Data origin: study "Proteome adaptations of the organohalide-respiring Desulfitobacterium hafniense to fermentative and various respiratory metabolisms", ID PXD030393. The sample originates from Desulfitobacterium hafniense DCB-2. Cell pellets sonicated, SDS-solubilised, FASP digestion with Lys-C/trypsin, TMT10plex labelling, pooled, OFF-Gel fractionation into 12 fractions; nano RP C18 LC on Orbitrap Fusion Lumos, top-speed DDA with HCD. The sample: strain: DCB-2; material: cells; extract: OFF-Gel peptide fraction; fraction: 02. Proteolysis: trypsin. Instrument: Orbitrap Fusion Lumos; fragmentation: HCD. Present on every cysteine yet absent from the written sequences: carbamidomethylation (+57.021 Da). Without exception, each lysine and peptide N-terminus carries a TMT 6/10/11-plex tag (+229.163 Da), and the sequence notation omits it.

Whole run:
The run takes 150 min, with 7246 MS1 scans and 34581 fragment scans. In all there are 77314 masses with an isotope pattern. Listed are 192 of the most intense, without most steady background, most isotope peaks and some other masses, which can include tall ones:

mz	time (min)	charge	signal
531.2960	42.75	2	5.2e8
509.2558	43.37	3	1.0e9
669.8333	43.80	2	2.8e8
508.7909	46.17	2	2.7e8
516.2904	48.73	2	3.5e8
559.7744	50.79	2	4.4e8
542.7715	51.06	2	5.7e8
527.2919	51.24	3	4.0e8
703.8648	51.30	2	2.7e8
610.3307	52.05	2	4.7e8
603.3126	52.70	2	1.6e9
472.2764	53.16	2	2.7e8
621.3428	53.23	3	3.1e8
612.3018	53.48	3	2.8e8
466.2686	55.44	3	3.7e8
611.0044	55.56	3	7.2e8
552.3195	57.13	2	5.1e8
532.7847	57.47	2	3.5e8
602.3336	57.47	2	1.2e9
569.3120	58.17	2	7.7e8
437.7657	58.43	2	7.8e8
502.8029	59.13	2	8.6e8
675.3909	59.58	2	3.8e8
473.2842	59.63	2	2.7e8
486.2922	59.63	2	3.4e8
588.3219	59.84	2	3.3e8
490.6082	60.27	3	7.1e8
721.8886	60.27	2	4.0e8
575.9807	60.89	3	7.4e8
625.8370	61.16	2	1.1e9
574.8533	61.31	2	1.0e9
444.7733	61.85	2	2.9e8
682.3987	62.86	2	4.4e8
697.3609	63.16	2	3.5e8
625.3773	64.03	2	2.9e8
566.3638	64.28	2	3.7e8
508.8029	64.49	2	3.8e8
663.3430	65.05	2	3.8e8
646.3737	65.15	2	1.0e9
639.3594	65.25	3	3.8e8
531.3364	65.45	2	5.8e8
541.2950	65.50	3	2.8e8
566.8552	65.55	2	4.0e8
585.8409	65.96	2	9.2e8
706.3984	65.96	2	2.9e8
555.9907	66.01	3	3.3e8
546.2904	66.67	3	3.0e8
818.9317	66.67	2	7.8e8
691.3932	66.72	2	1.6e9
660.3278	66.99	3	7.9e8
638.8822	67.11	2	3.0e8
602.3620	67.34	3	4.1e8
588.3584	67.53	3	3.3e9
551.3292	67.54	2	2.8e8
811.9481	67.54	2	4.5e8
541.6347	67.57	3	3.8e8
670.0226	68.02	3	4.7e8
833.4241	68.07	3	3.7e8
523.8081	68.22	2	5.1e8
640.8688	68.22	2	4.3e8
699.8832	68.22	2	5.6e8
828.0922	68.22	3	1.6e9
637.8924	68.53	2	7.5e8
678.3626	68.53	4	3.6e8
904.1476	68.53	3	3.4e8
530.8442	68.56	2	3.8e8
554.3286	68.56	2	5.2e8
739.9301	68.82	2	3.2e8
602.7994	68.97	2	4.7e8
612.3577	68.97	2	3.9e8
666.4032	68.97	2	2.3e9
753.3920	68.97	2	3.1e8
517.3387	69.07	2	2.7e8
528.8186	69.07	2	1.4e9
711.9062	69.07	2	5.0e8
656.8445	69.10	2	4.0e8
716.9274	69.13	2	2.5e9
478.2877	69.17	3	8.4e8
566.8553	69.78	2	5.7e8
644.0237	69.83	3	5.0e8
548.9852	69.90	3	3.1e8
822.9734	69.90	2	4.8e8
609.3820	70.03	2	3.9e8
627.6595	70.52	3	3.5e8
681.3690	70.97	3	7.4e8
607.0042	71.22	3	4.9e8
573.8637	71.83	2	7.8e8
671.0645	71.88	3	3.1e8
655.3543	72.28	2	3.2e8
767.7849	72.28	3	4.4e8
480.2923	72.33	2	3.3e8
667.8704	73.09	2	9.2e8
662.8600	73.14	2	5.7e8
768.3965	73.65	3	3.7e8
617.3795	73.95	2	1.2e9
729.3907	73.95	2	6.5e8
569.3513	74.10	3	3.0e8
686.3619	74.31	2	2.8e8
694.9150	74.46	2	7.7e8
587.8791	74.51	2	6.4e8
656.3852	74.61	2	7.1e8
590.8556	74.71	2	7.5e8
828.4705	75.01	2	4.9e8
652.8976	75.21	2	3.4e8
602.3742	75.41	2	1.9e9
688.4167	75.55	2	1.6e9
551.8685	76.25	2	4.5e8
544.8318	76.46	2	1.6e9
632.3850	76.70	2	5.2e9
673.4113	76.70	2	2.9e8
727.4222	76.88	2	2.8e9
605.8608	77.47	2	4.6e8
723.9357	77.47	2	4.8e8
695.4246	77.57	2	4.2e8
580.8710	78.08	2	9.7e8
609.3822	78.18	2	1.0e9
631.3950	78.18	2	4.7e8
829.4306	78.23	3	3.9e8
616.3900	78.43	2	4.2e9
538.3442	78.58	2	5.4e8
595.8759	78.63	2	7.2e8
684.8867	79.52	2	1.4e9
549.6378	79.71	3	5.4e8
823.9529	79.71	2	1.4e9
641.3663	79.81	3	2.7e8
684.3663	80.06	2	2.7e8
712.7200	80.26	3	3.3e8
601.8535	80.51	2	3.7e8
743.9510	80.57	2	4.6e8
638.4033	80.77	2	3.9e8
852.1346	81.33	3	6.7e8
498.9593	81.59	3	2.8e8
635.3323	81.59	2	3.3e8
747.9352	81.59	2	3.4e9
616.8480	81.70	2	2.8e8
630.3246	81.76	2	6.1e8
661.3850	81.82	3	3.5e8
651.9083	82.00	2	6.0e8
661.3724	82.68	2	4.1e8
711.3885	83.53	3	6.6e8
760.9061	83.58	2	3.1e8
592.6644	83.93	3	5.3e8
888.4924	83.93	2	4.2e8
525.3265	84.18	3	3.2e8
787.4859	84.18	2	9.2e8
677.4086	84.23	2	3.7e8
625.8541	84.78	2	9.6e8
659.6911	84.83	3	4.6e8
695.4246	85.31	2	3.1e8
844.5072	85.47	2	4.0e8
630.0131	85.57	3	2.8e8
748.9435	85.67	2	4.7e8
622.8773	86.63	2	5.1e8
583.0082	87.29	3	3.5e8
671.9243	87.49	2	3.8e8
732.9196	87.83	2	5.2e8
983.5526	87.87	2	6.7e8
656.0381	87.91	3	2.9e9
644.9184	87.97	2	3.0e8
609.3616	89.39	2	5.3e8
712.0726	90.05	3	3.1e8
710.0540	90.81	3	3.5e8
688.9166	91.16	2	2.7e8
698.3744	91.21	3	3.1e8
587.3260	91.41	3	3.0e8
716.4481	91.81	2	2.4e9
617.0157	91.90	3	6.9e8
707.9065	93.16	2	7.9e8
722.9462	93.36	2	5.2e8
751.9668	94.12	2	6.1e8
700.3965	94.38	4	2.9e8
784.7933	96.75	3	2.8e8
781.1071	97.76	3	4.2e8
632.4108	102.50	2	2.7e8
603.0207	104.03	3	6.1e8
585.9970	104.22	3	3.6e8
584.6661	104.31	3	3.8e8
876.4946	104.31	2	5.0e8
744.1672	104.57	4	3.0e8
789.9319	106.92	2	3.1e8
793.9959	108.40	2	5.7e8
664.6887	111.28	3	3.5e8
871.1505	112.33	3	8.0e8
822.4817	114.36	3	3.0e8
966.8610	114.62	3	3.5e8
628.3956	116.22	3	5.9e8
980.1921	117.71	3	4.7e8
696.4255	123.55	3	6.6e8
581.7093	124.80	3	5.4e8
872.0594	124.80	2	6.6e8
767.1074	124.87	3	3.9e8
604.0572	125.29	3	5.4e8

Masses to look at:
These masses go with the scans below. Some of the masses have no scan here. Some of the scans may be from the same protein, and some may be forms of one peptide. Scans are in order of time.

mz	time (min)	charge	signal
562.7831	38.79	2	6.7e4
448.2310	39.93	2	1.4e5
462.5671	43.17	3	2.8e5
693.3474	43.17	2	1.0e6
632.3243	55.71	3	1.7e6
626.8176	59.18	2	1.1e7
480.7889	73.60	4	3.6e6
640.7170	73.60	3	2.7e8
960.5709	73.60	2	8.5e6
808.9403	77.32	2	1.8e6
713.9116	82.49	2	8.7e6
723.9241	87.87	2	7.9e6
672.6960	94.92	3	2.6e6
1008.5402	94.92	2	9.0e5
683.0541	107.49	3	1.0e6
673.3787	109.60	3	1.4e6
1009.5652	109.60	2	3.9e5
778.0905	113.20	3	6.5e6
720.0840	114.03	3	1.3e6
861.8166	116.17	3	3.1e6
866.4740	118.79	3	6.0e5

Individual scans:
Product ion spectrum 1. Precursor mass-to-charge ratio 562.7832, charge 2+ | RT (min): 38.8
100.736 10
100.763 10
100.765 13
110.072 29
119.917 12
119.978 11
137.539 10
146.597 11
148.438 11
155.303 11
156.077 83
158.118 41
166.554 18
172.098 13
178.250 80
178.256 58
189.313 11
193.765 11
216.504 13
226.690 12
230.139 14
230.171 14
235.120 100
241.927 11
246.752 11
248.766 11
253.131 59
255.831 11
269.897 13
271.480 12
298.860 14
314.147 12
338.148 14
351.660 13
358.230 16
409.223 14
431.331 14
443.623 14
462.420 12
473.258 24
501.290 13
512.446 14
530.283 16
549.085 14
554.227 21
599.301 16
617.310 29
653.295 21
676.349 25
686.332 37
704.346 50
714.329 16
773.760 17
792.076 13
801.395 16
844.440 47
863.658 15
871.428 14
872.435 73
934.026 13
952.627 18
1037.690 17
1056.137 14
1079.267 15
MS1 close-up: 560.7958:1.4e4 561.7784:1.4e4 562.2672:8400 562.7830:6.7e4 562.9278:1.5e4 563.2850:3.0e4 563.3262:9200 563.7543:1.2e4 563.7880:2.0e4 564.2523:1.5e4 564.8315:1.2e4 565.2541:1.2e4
Sequences that fit:
1. QDGSSPAPH (confident)
Source protein: Carboxymuconolactone decarboxylase (Dhaf_3400, B8FPI6)
Annotated peaks:
immonium H 110.072
y1 156.077
intact tag 230.171
y2-H2O 235.120
y2 253.131
b1 358.230
b2 473.258
b3 530.283
b4-H2O 599.301
b4 617.310
a5 676.349
b5-H2O 686.332
b5 704.346
b6 801.395
a7 844.440
b7 872.435

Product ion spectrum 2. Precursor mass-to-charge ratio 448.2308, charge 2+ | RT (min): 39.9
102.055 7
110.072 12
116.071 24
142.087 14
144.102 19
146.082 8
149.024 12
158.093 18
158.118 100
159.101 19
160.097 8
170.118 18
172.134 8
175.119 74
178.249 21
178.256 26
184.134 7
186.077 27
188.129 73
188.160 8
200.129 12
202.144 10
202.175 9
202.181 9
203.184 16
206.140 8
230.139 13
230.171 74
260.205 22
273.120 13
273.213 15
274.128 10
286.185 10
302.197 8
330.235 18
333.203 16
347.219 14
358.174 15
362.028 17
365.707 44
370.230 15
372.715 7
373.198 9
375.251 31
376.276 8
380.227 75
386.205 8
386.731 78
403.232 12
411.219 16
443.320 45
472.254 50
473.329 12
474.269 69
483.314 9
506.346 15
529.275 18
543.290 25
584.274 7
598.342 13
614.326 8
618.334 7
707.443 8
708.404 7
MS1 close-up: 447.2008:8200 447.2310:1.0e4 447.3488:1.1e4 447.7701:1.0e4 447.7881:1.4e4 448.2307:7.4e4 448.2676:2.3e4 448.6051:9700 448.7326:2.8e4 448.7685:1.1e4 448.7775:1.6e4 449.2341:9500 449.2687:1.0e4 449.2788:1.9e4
Sequences that fit: no confident match

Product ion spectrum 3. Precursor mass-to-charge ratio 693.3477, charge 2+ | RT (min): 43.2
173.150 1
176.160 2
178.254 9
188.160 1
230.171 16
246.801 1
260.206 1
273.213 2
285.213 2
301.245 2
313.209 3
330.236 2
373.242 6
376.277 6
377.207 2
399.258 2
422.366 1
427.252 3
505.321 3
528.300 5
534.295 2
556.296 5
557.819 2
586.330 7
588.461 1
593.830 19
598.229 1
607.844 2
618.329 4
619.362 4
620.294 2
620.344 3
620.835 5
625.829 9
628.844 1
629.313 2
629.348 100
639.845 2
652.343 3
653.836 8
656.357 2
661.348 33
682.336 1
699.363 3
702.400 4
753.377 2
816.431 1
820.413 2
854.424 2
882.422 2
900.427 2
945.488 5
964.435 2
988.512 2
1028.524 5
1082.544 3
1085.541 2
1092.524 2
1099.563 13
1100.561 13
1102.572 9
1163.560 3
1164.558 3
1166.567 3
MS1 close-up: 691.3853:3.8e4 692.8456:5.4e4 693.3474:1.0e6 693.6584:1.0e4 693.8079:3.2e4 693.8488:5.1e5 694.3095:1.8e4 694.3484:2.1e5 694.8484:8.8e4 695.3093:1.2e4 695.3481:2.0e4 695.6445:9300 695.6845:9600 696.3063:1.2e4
Sequences that fit:
1. M[+15.9949]NEM[+15.9949]NEK (probable)
Source protein: 2-alkenal reductase (Dhaf_1070, B8FZQ6)
Annotated peaks:
intact tag 230.171
y1 376.277
b1 377.207
b2-CH4SO 427.252
y2 505.321
b3-CH4SO 556.296
y3 619.362
b3 620.294
prec-CH4SO 2+ 661.348
y4-CH4SO 702.400
y6-CH4SO 945.488

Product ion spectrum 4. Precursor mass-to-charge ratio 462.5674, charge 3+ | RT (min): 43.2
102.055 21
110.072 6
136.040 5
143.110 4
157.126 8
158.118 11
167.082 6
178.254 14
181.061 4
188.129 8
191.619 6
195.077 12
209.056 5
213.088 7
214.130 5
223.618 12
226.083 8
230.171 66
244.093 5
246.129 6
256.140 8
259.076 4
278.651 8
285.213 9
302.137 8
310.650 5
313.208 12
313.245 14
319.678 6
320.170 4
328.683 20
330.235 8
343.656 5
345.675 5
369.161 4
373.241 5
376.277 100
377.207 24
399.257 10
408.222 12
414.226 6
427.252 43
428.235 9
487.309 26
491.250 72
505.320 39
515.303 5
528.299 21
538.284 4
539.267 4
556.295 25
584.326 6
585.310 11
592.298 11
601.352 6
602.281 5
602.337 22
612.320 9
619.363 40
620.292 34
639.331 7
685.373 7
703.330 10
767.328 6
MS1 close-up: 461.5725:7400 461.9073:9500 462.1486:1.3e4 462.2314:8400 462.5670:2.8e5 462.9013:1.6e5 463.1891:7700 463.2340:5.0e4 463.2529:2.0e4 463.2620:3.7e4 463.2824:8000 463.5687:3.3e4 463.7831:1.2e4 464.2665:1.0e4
Same neutral mass as scan 3, at another charge and at about the same time. The peaks in common include scan 3's b1, b3, y1, y2 and y3.
Sequences that fit:
1. M[+15.9949]NEM[+15.9949]NEK (confident)
Source protein: 2-alkenal reductase (Dhaf_1070, B8FZQ6)
Annotated peaks:
immonium E 102.055
NE-H2O internal 226.083
intact tag 230.171
NE internal 244.093
y4 3+ 256.140
y1 376.277
b1 377.207
b2-CH4SO 427.252
y2-H2O 487.309
b2 491.250
y2 505.320
b3-CH4SO 556.295
a3 592.298
y3-H2O 601.352
b3-H2O 602.281
y3-NH3 602.337
y3 619.363
b3 620.292
b4-CH4SO 703.330
b4 767.328

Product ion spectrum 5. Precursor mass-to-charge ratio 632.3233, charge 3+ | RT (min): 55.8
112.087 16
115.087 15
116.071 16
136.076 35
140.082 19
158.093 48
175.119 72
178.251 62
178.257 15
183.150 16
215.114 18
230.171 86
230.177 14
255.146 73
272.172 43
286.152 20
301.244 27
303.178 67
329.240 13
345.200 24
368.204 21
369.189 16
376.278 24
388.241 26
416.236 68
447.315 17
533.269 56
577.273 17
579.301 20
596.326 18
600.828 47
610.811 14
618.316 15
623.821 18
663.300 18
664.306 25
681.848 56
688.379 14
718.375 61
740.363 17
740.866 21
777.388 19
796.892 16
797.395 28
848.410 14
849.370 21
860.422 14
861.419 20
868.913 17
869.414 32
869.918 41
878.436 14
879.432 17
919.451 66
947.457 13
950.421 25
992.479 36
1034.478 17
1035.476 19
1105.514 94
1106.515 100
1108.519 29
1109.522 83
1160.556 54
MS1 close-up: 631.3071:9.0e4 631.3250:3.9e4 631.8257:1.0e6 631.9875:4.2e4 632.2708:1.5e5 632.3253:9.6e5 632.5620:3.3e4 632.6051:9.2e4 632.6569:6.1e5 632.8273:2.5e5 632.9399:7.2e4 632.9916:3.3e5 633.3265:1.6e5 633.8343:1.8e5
Sequences that fit:
1. GEYRPLTSNDTEAGR (confident)
Source protein: OmpA/MotB domain protein (Dhaf_4200, B8FTW5)
Annotated peaks:
immonium R-NH3 112.087
immonium Y 136.076
y1-NH3 158.093
y1 175.119
y2-NH3 215.114
intact tag 230.171
y3-NH3 286.152
y3 303.178
b4 2+ 368.204
a2 388.241
b2 416.236
y5 533.269
b3 579.301
b10 2+ 681.848
b4-NH3 718.375
y13 2+ 740.363
y13 2+ iso1 740.866
b12 2+ 796.892
b12 2+ iso1 797.395
y8 849.370
y9 950.421
y11 1160.556

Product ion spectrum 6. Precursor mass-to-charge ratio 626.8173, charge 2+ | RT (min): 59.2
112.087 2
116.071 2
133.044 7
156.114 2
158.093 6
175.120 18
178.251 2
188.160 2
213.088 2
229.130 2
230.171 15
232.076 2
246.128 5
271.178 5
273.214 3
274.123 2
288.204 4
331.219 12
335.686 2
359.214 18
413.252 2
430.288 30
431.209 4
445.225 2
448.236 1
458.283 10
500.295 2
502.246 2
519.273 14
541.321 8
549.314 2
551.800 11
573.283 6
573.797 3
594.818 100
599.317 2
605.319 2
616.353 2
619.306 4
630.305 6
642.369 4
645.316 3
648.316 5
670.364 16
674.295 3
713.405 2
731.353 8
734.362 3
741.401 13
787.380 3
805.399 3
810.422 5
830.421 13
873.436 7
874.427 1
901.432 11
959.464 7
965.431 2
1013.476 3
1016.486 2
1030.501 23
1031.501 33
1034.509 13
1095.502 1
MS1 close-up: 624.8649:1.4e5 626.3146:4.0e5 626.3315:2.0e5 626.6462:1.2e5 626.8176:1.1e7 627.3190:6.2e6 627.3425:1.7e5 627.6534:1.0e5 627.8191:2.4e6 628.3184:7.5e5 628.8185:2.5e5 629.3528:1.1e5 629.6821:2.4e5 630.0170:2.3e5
Sequences that fit:
1. EVM[+15.9949]EACLR (confident)
Source protein: Radical SAM domain protein (Dhaf_3861, B8FS89)
Annotated peaks:
immonium R-NH3 112.087
immonium C(cam) 133.044
y1-NH3 158.093
y1 175.120
intact tag 230.171
y2-NH3 271.178
y2 288.204
a1 331.219
b1 359.214
a2 430.288
y3-NH3 431.209
y3 448.236
b2 458.283
y4-NH3 502.246
y4 519.273
b3-CH4SO 541.321
prec-CH4SO 2+ 594.818
b3 605.319
y5-H2O 630.305
y5 648.316
b4-CH4SO 670.364
y6-CH4SO 731.353
b4 734.362
b5-CH4SO 741.401
b5 805.399
y7-CH4SO 830.421
b6-CH4SO 901.432
b6 965.431

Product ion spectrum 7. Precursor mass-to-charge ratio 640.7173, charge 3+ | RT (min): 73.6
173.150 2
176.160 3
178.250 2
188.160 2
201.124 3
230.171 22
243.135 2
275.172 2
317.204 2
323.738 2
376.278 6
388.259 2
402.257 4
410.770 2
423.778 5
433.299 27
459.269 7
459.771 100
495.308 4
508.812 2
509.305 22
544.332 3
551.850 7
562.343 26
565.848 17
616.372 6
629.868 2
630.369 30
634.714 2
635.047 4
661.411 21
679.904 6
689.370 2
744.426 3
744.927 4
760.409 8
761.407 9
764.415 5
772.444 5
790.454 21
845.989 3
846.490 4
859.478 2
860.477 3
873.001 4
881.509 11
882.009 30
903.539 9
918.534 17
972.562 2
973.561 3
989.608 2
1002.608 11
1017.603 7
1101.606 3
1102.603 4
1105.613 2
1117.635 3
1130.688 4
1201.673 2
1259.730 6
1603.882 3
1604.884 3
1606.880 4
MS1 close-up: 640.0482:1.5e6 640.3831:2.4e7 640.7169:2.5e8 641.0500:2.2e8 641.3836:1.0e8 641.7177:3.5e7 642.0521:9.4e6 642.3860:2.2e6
Sequences that fit:
1. SKEDVIEVEGK (confident)
Source protein: Translation initiation factor IF-1 (infA, Q250K9)
Annotated peaks:
intact tag 230.171
IE internal 243.135
b1 317.204
y1 376.278
b3 2+ 402.257
y2 433.299
b4 2+ 459.771
b5 2+ 509.305
y3-H2O 544.332
y3 562.343
b6 2+ 565.848
b7 2+ 630.369
prec-H2O 3+ 634.714
prec-NH3 3+ 635.047
y4 661.411
b8 2+ 679.904
b9 2+ 744.426
b9 2+ iso1 744.927
y5-H2O 772.444
y5 790.454
y6 903.539
b4 918.534
a5 989.608
y7 1002.608
b5 1017.603
y8 1117.635
b6 1130.688
b7 1259.730

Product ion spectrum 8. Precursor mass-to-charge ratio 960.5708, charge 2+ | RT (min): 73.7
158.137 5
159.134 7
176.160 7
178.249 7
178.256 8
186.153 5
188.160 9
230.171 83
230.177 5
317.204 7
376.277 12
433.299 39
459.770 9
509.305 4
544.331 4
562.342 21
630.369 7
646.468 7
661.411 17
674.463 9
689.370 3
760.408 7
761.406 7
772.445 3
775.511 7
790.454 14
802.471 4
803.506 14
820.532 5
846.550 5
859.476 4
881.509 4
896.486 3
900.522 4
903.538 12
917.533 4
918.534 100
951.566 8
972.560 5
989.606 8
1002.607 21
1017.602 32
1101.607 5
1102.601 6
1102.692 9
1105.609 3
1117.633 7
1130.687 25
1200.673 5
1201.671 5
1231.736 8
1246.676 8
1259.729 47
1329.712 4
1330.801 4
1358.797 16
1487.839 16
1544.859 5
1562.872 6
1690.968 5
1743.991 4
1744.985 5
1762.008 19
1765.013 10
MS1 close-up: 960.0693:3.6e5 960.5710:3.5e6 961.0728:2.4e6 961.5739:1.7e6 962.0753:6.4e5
Same neutral mass as scan 7, in a different charge state and at about the same time. Recurring here: that scan's y1, y2, y3, y4, y5, y6, y7 and y8.
Sequences that fit:
1. SKEDVIEVEGK (confident)
Source protein: Translation initiation factor IF-1 (infA, Q250K9)
Annotated peaks:
intact tag 230.171
b1 317.204
y1 376.277
y2 433.299
b5 2+ 509.305
y3-H2O 544.331
y3 562.342
b7 2+ 630.369
a2 646.468
y4 661.411
b2 674.463
y5-H2O 772.445
a3 775.511
y5 790.454
y10 2+ 802.471
b3 803.506
b4-H2O 900.522
y6 903.538
b4 918.534
prec-H2O 2+ 951.566
a5 989.606
y7 1002.607
b5 1017.602
a6 1102.692
y8 1117.633
b6 1130.687
a7 1231.736
y9 1246.676
b7 1259.729
a8 1330.801
b8 1358.797
b9 1487.839
b10 1544.859

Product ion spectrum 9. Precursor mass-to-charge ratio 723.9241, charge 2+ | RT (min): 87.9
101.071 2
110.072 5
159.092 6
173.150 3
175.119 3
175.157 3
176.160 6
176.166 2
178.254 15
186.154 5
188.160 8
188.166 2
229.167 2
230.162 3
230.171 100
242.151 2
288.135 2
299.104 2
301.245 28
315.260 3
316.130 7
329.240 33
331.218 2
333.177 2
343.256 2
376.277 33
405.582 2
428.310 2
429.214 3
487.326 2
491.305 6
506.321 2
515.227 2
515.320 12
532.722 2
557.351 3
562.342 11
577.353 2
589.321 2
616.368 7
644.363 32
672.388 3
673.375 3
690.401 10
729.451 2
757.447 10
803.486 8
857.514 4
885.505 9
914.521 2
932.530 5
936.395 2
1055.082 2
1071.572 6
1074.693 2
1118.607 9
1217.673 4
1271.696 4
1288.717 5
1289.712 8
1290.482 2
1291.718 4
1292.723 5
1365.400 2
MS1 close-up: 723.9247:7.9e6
Sequences that fit:
1. VWEIQADK (confident)
Source protein: Holliday junction branch migration complex subunit RuvA (ruvA, Q24UN6)
Annotated peaks:
immonium Q 101.071
immonium W 159.092
intact tag 230.171
IQ internal 242.151
WE-CO internal 288.135
a1 301.245
WE internal 316.130
b1 329.240
y1 376.277
WEI internal 429.214
a2 487.326
y2 491.305
b2 515.320
y3 562.342
a3 616.368
b3 644.363
y4-H2O 672.388
y4-NH3 673.375
y4 690.401
a4 729.451
b4 757.447
y5 803.486
a5 857.514
b5 885.505
y6-H2O 914.521
y6 932.530
b7 1071.572
y7 1118.607

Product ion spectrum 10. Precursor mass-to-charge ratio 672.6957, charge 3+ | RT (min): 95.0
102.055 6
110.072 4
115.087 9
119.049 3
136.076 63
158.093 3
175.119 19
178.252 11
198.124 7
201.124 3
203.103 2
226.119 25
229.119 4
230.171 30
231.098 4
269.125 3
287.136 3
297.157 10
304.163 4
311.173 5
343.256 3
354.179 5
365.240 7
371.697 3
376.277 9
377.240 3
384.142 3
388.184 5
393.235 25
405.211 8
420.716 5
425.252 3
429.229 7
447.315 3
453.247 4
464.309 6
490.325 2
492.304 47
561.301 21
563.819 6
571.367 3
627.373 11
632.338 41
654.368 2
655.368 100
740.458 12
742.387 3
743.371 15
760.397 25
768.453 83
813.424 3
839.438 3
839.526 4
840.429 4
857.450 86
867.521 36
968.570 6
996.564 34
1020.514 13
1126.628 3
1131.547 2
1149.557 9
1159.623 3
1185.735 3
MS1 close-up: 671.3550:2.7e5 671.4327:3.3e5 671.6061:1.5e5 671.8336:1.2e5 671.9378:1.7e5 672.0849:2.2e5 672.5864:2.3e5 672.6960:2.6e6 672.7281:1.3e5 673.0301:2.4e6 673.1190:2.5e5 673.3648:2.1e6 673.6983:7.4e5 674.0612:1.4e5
Sequences that fit:
1. YVYIVEYPQAGVTER (confident)
Source protein: Uncharacterized protein (Dhaf_0649, B8FVS8)
Annotated peaks:
immonium E 102.055
immonium Y 136.076
y1-NH3 158.093
y1 175.119
PQ-CO internal 198.124
VT internal 201.124
TE-CO internal 203.103
PQ internal 226.119
VE internal 229.119
intact tag 230.171
TE internal 231.098
y2-NH3 287.136
PQA internal 297.157
y2 304.163
PQAG internal 354.179
a1 365.240
y7-H2O 2+ 371.697
y3-NH3 388.184
b1 393.235
y3 405.211
y8-NH3 2+ 420.716
y8 2+ 429.229
PQAGV internal 453.247
a2 464.309
b2 492.304
y5 561.301
a3 627.373
y6 632.338
b3 655.368
a4 740.458
y7-H2O 742.387
y7-NH3 743.371
y7 760.397
b4 768.453
y8-H2O 839.438
a5 839.526
y8-NH3 840.429
y8 857.450
b5 867.521
a6 968.570
b6 996.564
y9 1020.514
y10-H2O 1131.547
y10 1149.557
b7 1159.623

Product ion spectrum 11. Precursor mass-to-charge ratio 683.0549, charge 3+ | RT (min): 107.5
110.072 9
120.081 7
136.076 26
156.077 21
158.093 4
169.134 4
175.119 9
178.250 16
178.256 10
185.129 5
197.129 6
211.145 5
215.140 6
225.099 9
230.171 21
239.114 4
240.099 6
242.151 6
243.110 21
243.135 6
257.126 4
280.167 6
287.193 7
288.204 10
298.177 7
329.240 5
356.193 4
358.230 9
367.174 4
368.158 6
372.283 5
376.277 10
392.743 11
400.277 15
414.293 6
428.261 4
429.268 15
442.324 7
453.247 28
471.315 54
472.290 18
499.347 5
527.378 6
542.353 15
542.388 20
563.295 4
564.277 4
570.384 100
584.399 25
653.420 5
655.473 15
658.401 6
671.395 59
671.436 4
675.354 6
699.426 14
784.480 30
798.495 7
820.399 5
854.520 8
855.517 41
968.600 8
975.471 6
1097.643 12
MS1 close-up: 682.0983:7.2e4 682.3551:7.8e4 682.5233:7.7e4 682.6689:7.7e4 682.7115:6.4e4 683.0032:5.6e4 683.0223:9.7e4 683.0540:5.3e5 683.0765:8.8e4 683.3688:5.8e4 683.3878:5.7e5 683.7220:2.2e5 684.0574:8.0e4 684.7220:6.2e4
Sequences that fit:
1. QAIELALEIQQQPLSH (confident)
Source protein: Carboxymuconolactone decarboxylase (Dhaf_3400, B8FPI6)
Annotated peaks:
immonium H 110.072
y1 156.077
y2-H2O 225.099
intact tag 230.171
y2 243.110
PLS-H2O internal 280.167
PLS internal 298.177
y3 356.193
b1 358.230
b2 429.268
y4 453.247
b3 542.353
y5-H2O 563.295
y5-NH3 564.277
b4 671.395
b5 784.480
y7-NH3 820.399
b6 855.517
b7 968.600
b8 1097.643

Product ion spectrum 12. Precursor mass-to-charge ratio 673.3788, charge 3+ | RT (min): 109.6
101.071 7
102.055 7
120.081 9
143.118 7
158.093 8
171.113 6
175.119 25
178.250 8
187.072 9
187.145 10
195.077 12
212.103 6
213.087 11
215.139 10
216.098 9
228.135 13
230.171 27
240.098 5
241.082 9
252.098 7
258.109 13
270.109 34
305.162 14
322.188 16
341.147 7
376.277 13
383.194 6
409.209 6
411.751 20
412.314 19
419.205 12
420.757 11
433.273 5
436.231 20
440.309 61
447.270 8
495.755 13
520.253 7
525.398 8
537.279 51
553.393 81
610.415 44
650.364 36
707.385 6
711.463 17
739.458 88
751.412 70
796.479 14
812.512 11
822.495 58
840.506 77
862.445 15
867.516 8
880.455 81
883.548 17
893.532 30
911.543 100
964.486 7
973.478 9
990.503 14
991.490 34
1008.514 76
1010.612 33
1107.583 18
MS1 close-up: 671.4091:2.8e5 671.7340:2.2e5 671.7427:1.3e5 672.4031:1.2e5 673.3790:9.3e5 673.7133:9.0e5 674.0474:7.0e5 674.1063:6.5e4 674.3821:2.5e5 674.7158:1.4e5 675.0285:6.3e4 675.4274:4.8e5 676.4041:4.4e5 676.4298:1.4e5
Sequences that fit:
1. PIIGETAVQETLTNFR (confident)
Source protein: Beta-lactamase domain protein (Dhaf_0271, B8G0S0)
Annotated peaks:
immonium Q 101.071
immonium E 102.055
immonium F 120.081
IG-CO internal 143.118
y1-NH3 158.093
IG internal 171.113
y1 175.119
GE internal 187.072
TL-CO internal 187.145
TL internal 215.139
TN internal 216.098
VQ internal 228.135
intact tag 230.171
QE-H2O internal 240.098
QE internal 258.109
y2-NH3 305.162
y2 322.188
a2 412.314
y3-NH3 419.205
y3 436.231
b2 440.309
y8-H2O 2+ 495.755
y4-NH3 520.253
a3 525.398
y4 537.279
b3 553.393
b4 610.415
y5 650.364
a5 711.463
b5 739.458
y6 751.412
a6 812.512
b6-H2O 822.495
b6 840.506
y7-H2O 862.445
y7 880.455
a7 883.548
b7-H2O 893.532
b7 911.543
y8-H2O 990.503
y8-NH3 991.490
y8 1008.514
b8 1010.612
y9 1107.583

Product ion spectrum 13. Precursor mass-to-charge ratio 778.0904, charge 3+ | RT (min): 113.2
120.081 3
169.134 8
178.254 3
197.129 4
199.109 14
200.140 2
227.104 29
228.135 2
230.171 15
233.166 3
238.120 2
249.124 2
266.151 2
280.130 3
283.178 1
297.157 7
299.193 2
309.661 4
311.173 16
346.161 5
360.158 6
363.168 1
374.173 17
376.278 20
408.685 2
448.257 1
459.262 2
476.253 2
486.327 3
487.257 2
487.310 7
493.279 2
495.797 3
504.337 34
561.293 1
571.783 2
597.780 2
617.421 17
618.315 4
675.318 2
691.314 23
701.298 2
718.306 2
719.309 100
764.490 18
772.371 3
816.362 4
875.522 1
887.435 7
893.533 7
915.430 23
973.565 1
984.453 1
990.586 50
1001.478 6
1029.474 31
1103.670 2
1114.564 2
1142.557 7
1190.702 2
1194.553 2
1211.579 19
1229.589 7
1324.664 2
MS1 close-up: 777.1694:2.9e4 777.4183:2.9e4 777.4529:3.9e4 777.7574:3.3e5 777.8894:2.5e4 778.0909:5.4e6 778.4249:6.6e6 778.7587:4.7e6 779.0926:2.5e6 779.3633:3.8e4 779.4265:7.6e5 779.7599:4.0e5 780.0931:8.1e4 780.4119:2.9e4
Sequences that fit: none found

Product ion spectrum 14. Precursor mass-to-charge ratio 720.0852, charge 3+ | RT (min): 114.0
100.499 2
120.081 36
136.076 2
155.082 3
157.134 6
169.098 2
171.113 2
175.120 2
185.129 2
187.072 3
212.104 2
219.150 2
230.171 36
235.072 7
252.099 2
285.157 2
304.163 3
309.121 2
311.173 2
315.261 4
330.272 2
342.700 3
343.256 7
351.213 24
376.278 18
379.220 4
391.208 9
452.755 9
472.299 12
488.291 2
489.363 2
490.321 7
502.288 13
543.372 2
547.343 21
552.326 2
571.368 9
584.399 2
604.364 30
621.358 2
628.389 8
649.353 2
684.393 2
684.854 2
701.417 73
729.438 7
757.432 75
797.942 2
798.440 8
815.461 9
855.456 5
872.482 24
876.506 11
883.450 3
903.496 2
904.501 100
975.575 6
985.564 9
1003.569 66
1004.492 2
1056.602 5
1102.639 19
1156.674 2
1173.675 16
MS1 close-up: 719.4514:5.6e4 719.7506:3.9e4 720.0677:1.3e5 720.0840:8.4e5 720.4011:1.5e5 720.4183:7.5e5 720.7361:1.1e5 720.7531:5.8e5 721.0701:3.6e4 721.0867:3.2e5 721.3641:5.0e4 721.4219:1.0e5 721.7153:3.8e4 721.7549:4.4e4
Sequences that fit:
1. IEVGEFVVAIGNPGGNK (confident)
Source protein: 2-alkenal reductase (Dhaf_1070, B8FZQ6)
Annotated peaks:
immonium F 120.081
PG internal 155.082
AI-CO internal 157.134
VA internal 171.113
AI internal 185.129
GE internal 187.072
NP internal 212.104
intact tag 230.171
IGN internal 285.157
a1 315.261
y5-NH3 2+ 342.700
b1 343.256
y5 2+ 351.213
y1 376.278
b2 472.299
y2 490.321
a3 543.372
y3 547.343
b3 571.368
y4 604.364
b4 628.389
y5-NH3 684.393
y5 701.417
a5 729.438
b5 757.432
y6-NH3 798.440
y6 815.461
y7-NH3 855.456
y7 872.482
a6 876.506
b6 904.501
a7 975.575
y8 985.564
b7 1003.569
y9 1056.602
b8 1102.639
b9 1173.675

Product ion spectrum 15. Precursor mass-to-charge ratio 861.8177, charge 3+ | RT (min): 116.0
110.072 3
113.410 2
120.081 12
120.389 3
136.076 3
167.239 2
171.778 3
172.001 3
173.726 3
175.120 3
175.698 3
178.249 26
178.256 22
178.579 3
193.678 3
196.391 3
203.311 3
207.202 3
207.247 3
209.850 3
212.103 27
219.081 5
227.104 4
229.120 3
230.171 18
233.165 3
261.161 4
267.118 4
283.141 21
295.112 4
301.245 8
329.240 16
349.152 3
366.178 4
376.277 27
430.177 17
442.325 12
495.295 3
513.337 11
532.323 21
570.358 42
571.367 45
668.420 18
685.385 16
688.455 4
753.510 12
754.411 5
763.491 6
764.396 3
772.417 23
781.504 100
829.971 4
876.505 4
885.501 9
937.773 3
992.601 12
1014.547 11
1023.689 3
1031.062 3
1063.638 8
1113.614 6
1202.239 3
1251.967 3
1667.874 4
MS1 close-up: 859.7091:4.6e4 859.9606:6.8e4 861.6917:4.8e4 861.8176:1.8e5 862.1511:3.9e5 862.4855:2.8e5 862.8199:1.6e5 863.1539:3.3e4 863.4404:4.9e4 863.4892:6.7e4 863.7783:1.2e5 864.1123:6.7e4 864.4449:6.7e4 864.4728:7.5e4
Sequences that fit:
1. VLEPLPNAM[+15.9949]FLVELSN[+0.9840]GHK (confident)
Source protein: Translation initiation factor IF-1 (infA, Q250K9)
Annotated peaks:
immonium H 110.072
immonium F 120.081
PN internal 212.103
AM[+15.9949] internal 219.081
EP internal 227.104
VE internal 229.120
intact tag 230.171
FL-CO internal 233.165
FL internal 261.161
M[+15.9949]F-CO internal 267.118
PNA internal 283.141
M[+15.9949]F internal 295.112
a1 301.245
b1 329.240
y1 376.277
PNAM[+15.9949] internal 430.177
b2 442.325
y2 513.337
y3 570.358
b3 571.367
b4 668.420
y4 685.385
a5 753.510
y5-H2O 754.411
b5-H2O 763.491
y5 772.417
b5 781.504
y6 885.501
b7 992.601
y7 1014.547
b8 1063.638
y8 1113.614

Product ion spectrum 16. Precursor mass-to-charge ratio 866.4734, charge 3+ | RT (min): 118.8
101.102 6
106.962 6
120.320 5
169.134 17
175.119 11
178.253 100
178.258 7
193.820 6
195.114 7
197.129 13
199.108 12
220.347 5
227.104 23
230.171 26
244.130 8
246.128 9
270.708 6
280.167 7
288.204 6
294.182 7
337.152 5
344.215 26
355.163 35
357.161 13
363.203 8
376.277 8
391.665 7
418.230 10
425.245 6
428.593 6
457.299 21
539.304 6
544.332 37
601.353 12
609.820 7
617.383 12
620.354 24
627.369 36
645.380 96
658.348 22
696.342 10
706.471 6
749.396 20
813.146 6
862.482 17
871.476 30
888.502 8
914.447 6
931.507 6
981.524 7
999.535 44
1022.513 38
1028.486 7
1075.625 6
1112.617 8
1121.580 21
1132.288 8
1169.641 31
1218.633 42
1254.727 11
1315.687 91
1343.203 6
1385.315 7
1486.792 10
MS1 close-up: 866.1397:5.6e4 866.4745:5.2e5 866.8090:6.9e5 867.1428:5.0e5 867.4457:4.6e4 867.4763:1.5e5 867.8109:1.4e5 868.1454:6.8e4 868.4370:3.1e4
Sequences that fit:
1. NISTPEQLGLPPVCIEFANLR (confident)
Source protein: Twitching motility protein (Dhaf_3527, B8FQ84)
Annotated peaks:
PV-CO internal 169.134
y1 175.119
PP internal 195.114
PV internal 197.129
TP internal 199.108
PE internal 227.104
intact tag 230.171
y2 288.204
PPV internal 294.182
PEQ-H2O internal 337.152
b1 344.215
PEQ internal 355.163
PVC internal 357.161
b2 457.299
b3 544.332
y10 2+ 609.820
a4 617.383
y5 620.354
b4-H2O 627.369
b4 645.380
y11 2+ 658.348
PPVCIE internal 696.342
y6 749.396
y7 862.482
b6 871.476
b7-H2O 981.524
b7 999.535
y8 1022.513
b8 1112.617
y9 1121.580
b9 1169.641
y10 1218.633
y11 1315.687

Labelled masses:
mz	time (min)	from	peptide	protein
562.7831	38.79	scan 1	QDGSSPAPH	Carboxymuconolactone decarboxylase (B8FPI6)
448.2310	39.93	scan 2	no label	-
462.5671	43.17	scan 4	M[+15.9949]NEM[+15.9949]NEK	2-alkenal reductase (B8FZQ6)
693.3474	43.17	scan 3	M[+15.9949]NEM[+15.9949]NEK	2-alkenal reductase (B8FZQ6)
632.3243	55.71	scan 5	GEYRPLTSNDTEAGR	OmpA/MotB domain protein (B8FTW5)
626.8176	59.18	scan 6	EVM[+15.9949]EACLR	Radical SAM domain protein (B8FS89)
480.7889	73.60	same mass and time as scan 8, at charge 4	SKEDVIEVEGK	infA
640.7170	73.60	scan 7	SKEDVIEVEGK	infA
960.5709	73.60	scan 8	SKEDVIEVEGK	infA
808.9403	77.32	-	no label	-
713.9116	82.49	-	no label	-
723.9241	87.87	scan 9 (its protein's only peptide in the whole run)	VWEIQADK	ruvA (rests on one peptide)
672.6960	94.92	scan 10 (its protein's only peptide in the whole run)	YVYIVEYPQAGVTER	Uncharacterized protein (B8FVS8) (rests on one peptide)
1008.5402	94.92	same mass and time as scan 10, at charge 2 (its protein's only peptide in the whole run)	YVYIVEYPQAGVTER	Uncharacterized protein (B8FVS8) (rests on one peptide)
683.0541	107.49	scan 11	QAIELALEIQQQPLSH	Carboxymuconolactone decarboxylase (B8FPI6)
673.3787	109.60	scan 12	PIIGETAVQETLTNFR	Beta-lactamase domain protein (B8G0S0)
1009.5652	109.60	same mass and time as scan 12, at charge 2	PIIGETAVQETLTNFR	Beta-lactamase domain protein (B8G0S0)
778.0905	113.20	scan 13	no label	-
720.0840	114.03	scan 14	IEVGEFVVAIGNPGGNK	2-alkenal reductase (B8FZQ6)
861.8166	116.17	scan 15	VLEPLPNAM[+15.9949]FLVELSN[+0.9840]GHK	infA
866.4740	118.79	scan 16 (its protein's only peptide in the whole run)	NISTPEQLGLPPVCIEFANLR	Twitching motility protein (B8FQ84) (rests on one peptide)

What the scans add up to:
- Scans 1 and 11: 2 peptides of Carboxymuconolactone decarboxylase (Dhaf_3400, B8FPI6). These scans cover residues 44-59 and 79-87 of its 102 residues.
- Scans 3, 4 and 14: 2 peptides of 2-alkenal reductase (Dhaf_1070, B8FZQ6). These scans cover residues 1-7 and 191-207 of its 393 residues.
- Scans 7, 8 and 15: 2 peptides of Translation initiation factor IF-1 (infA, Q250K9). These scans cover residues 2-31 of its 72 residues.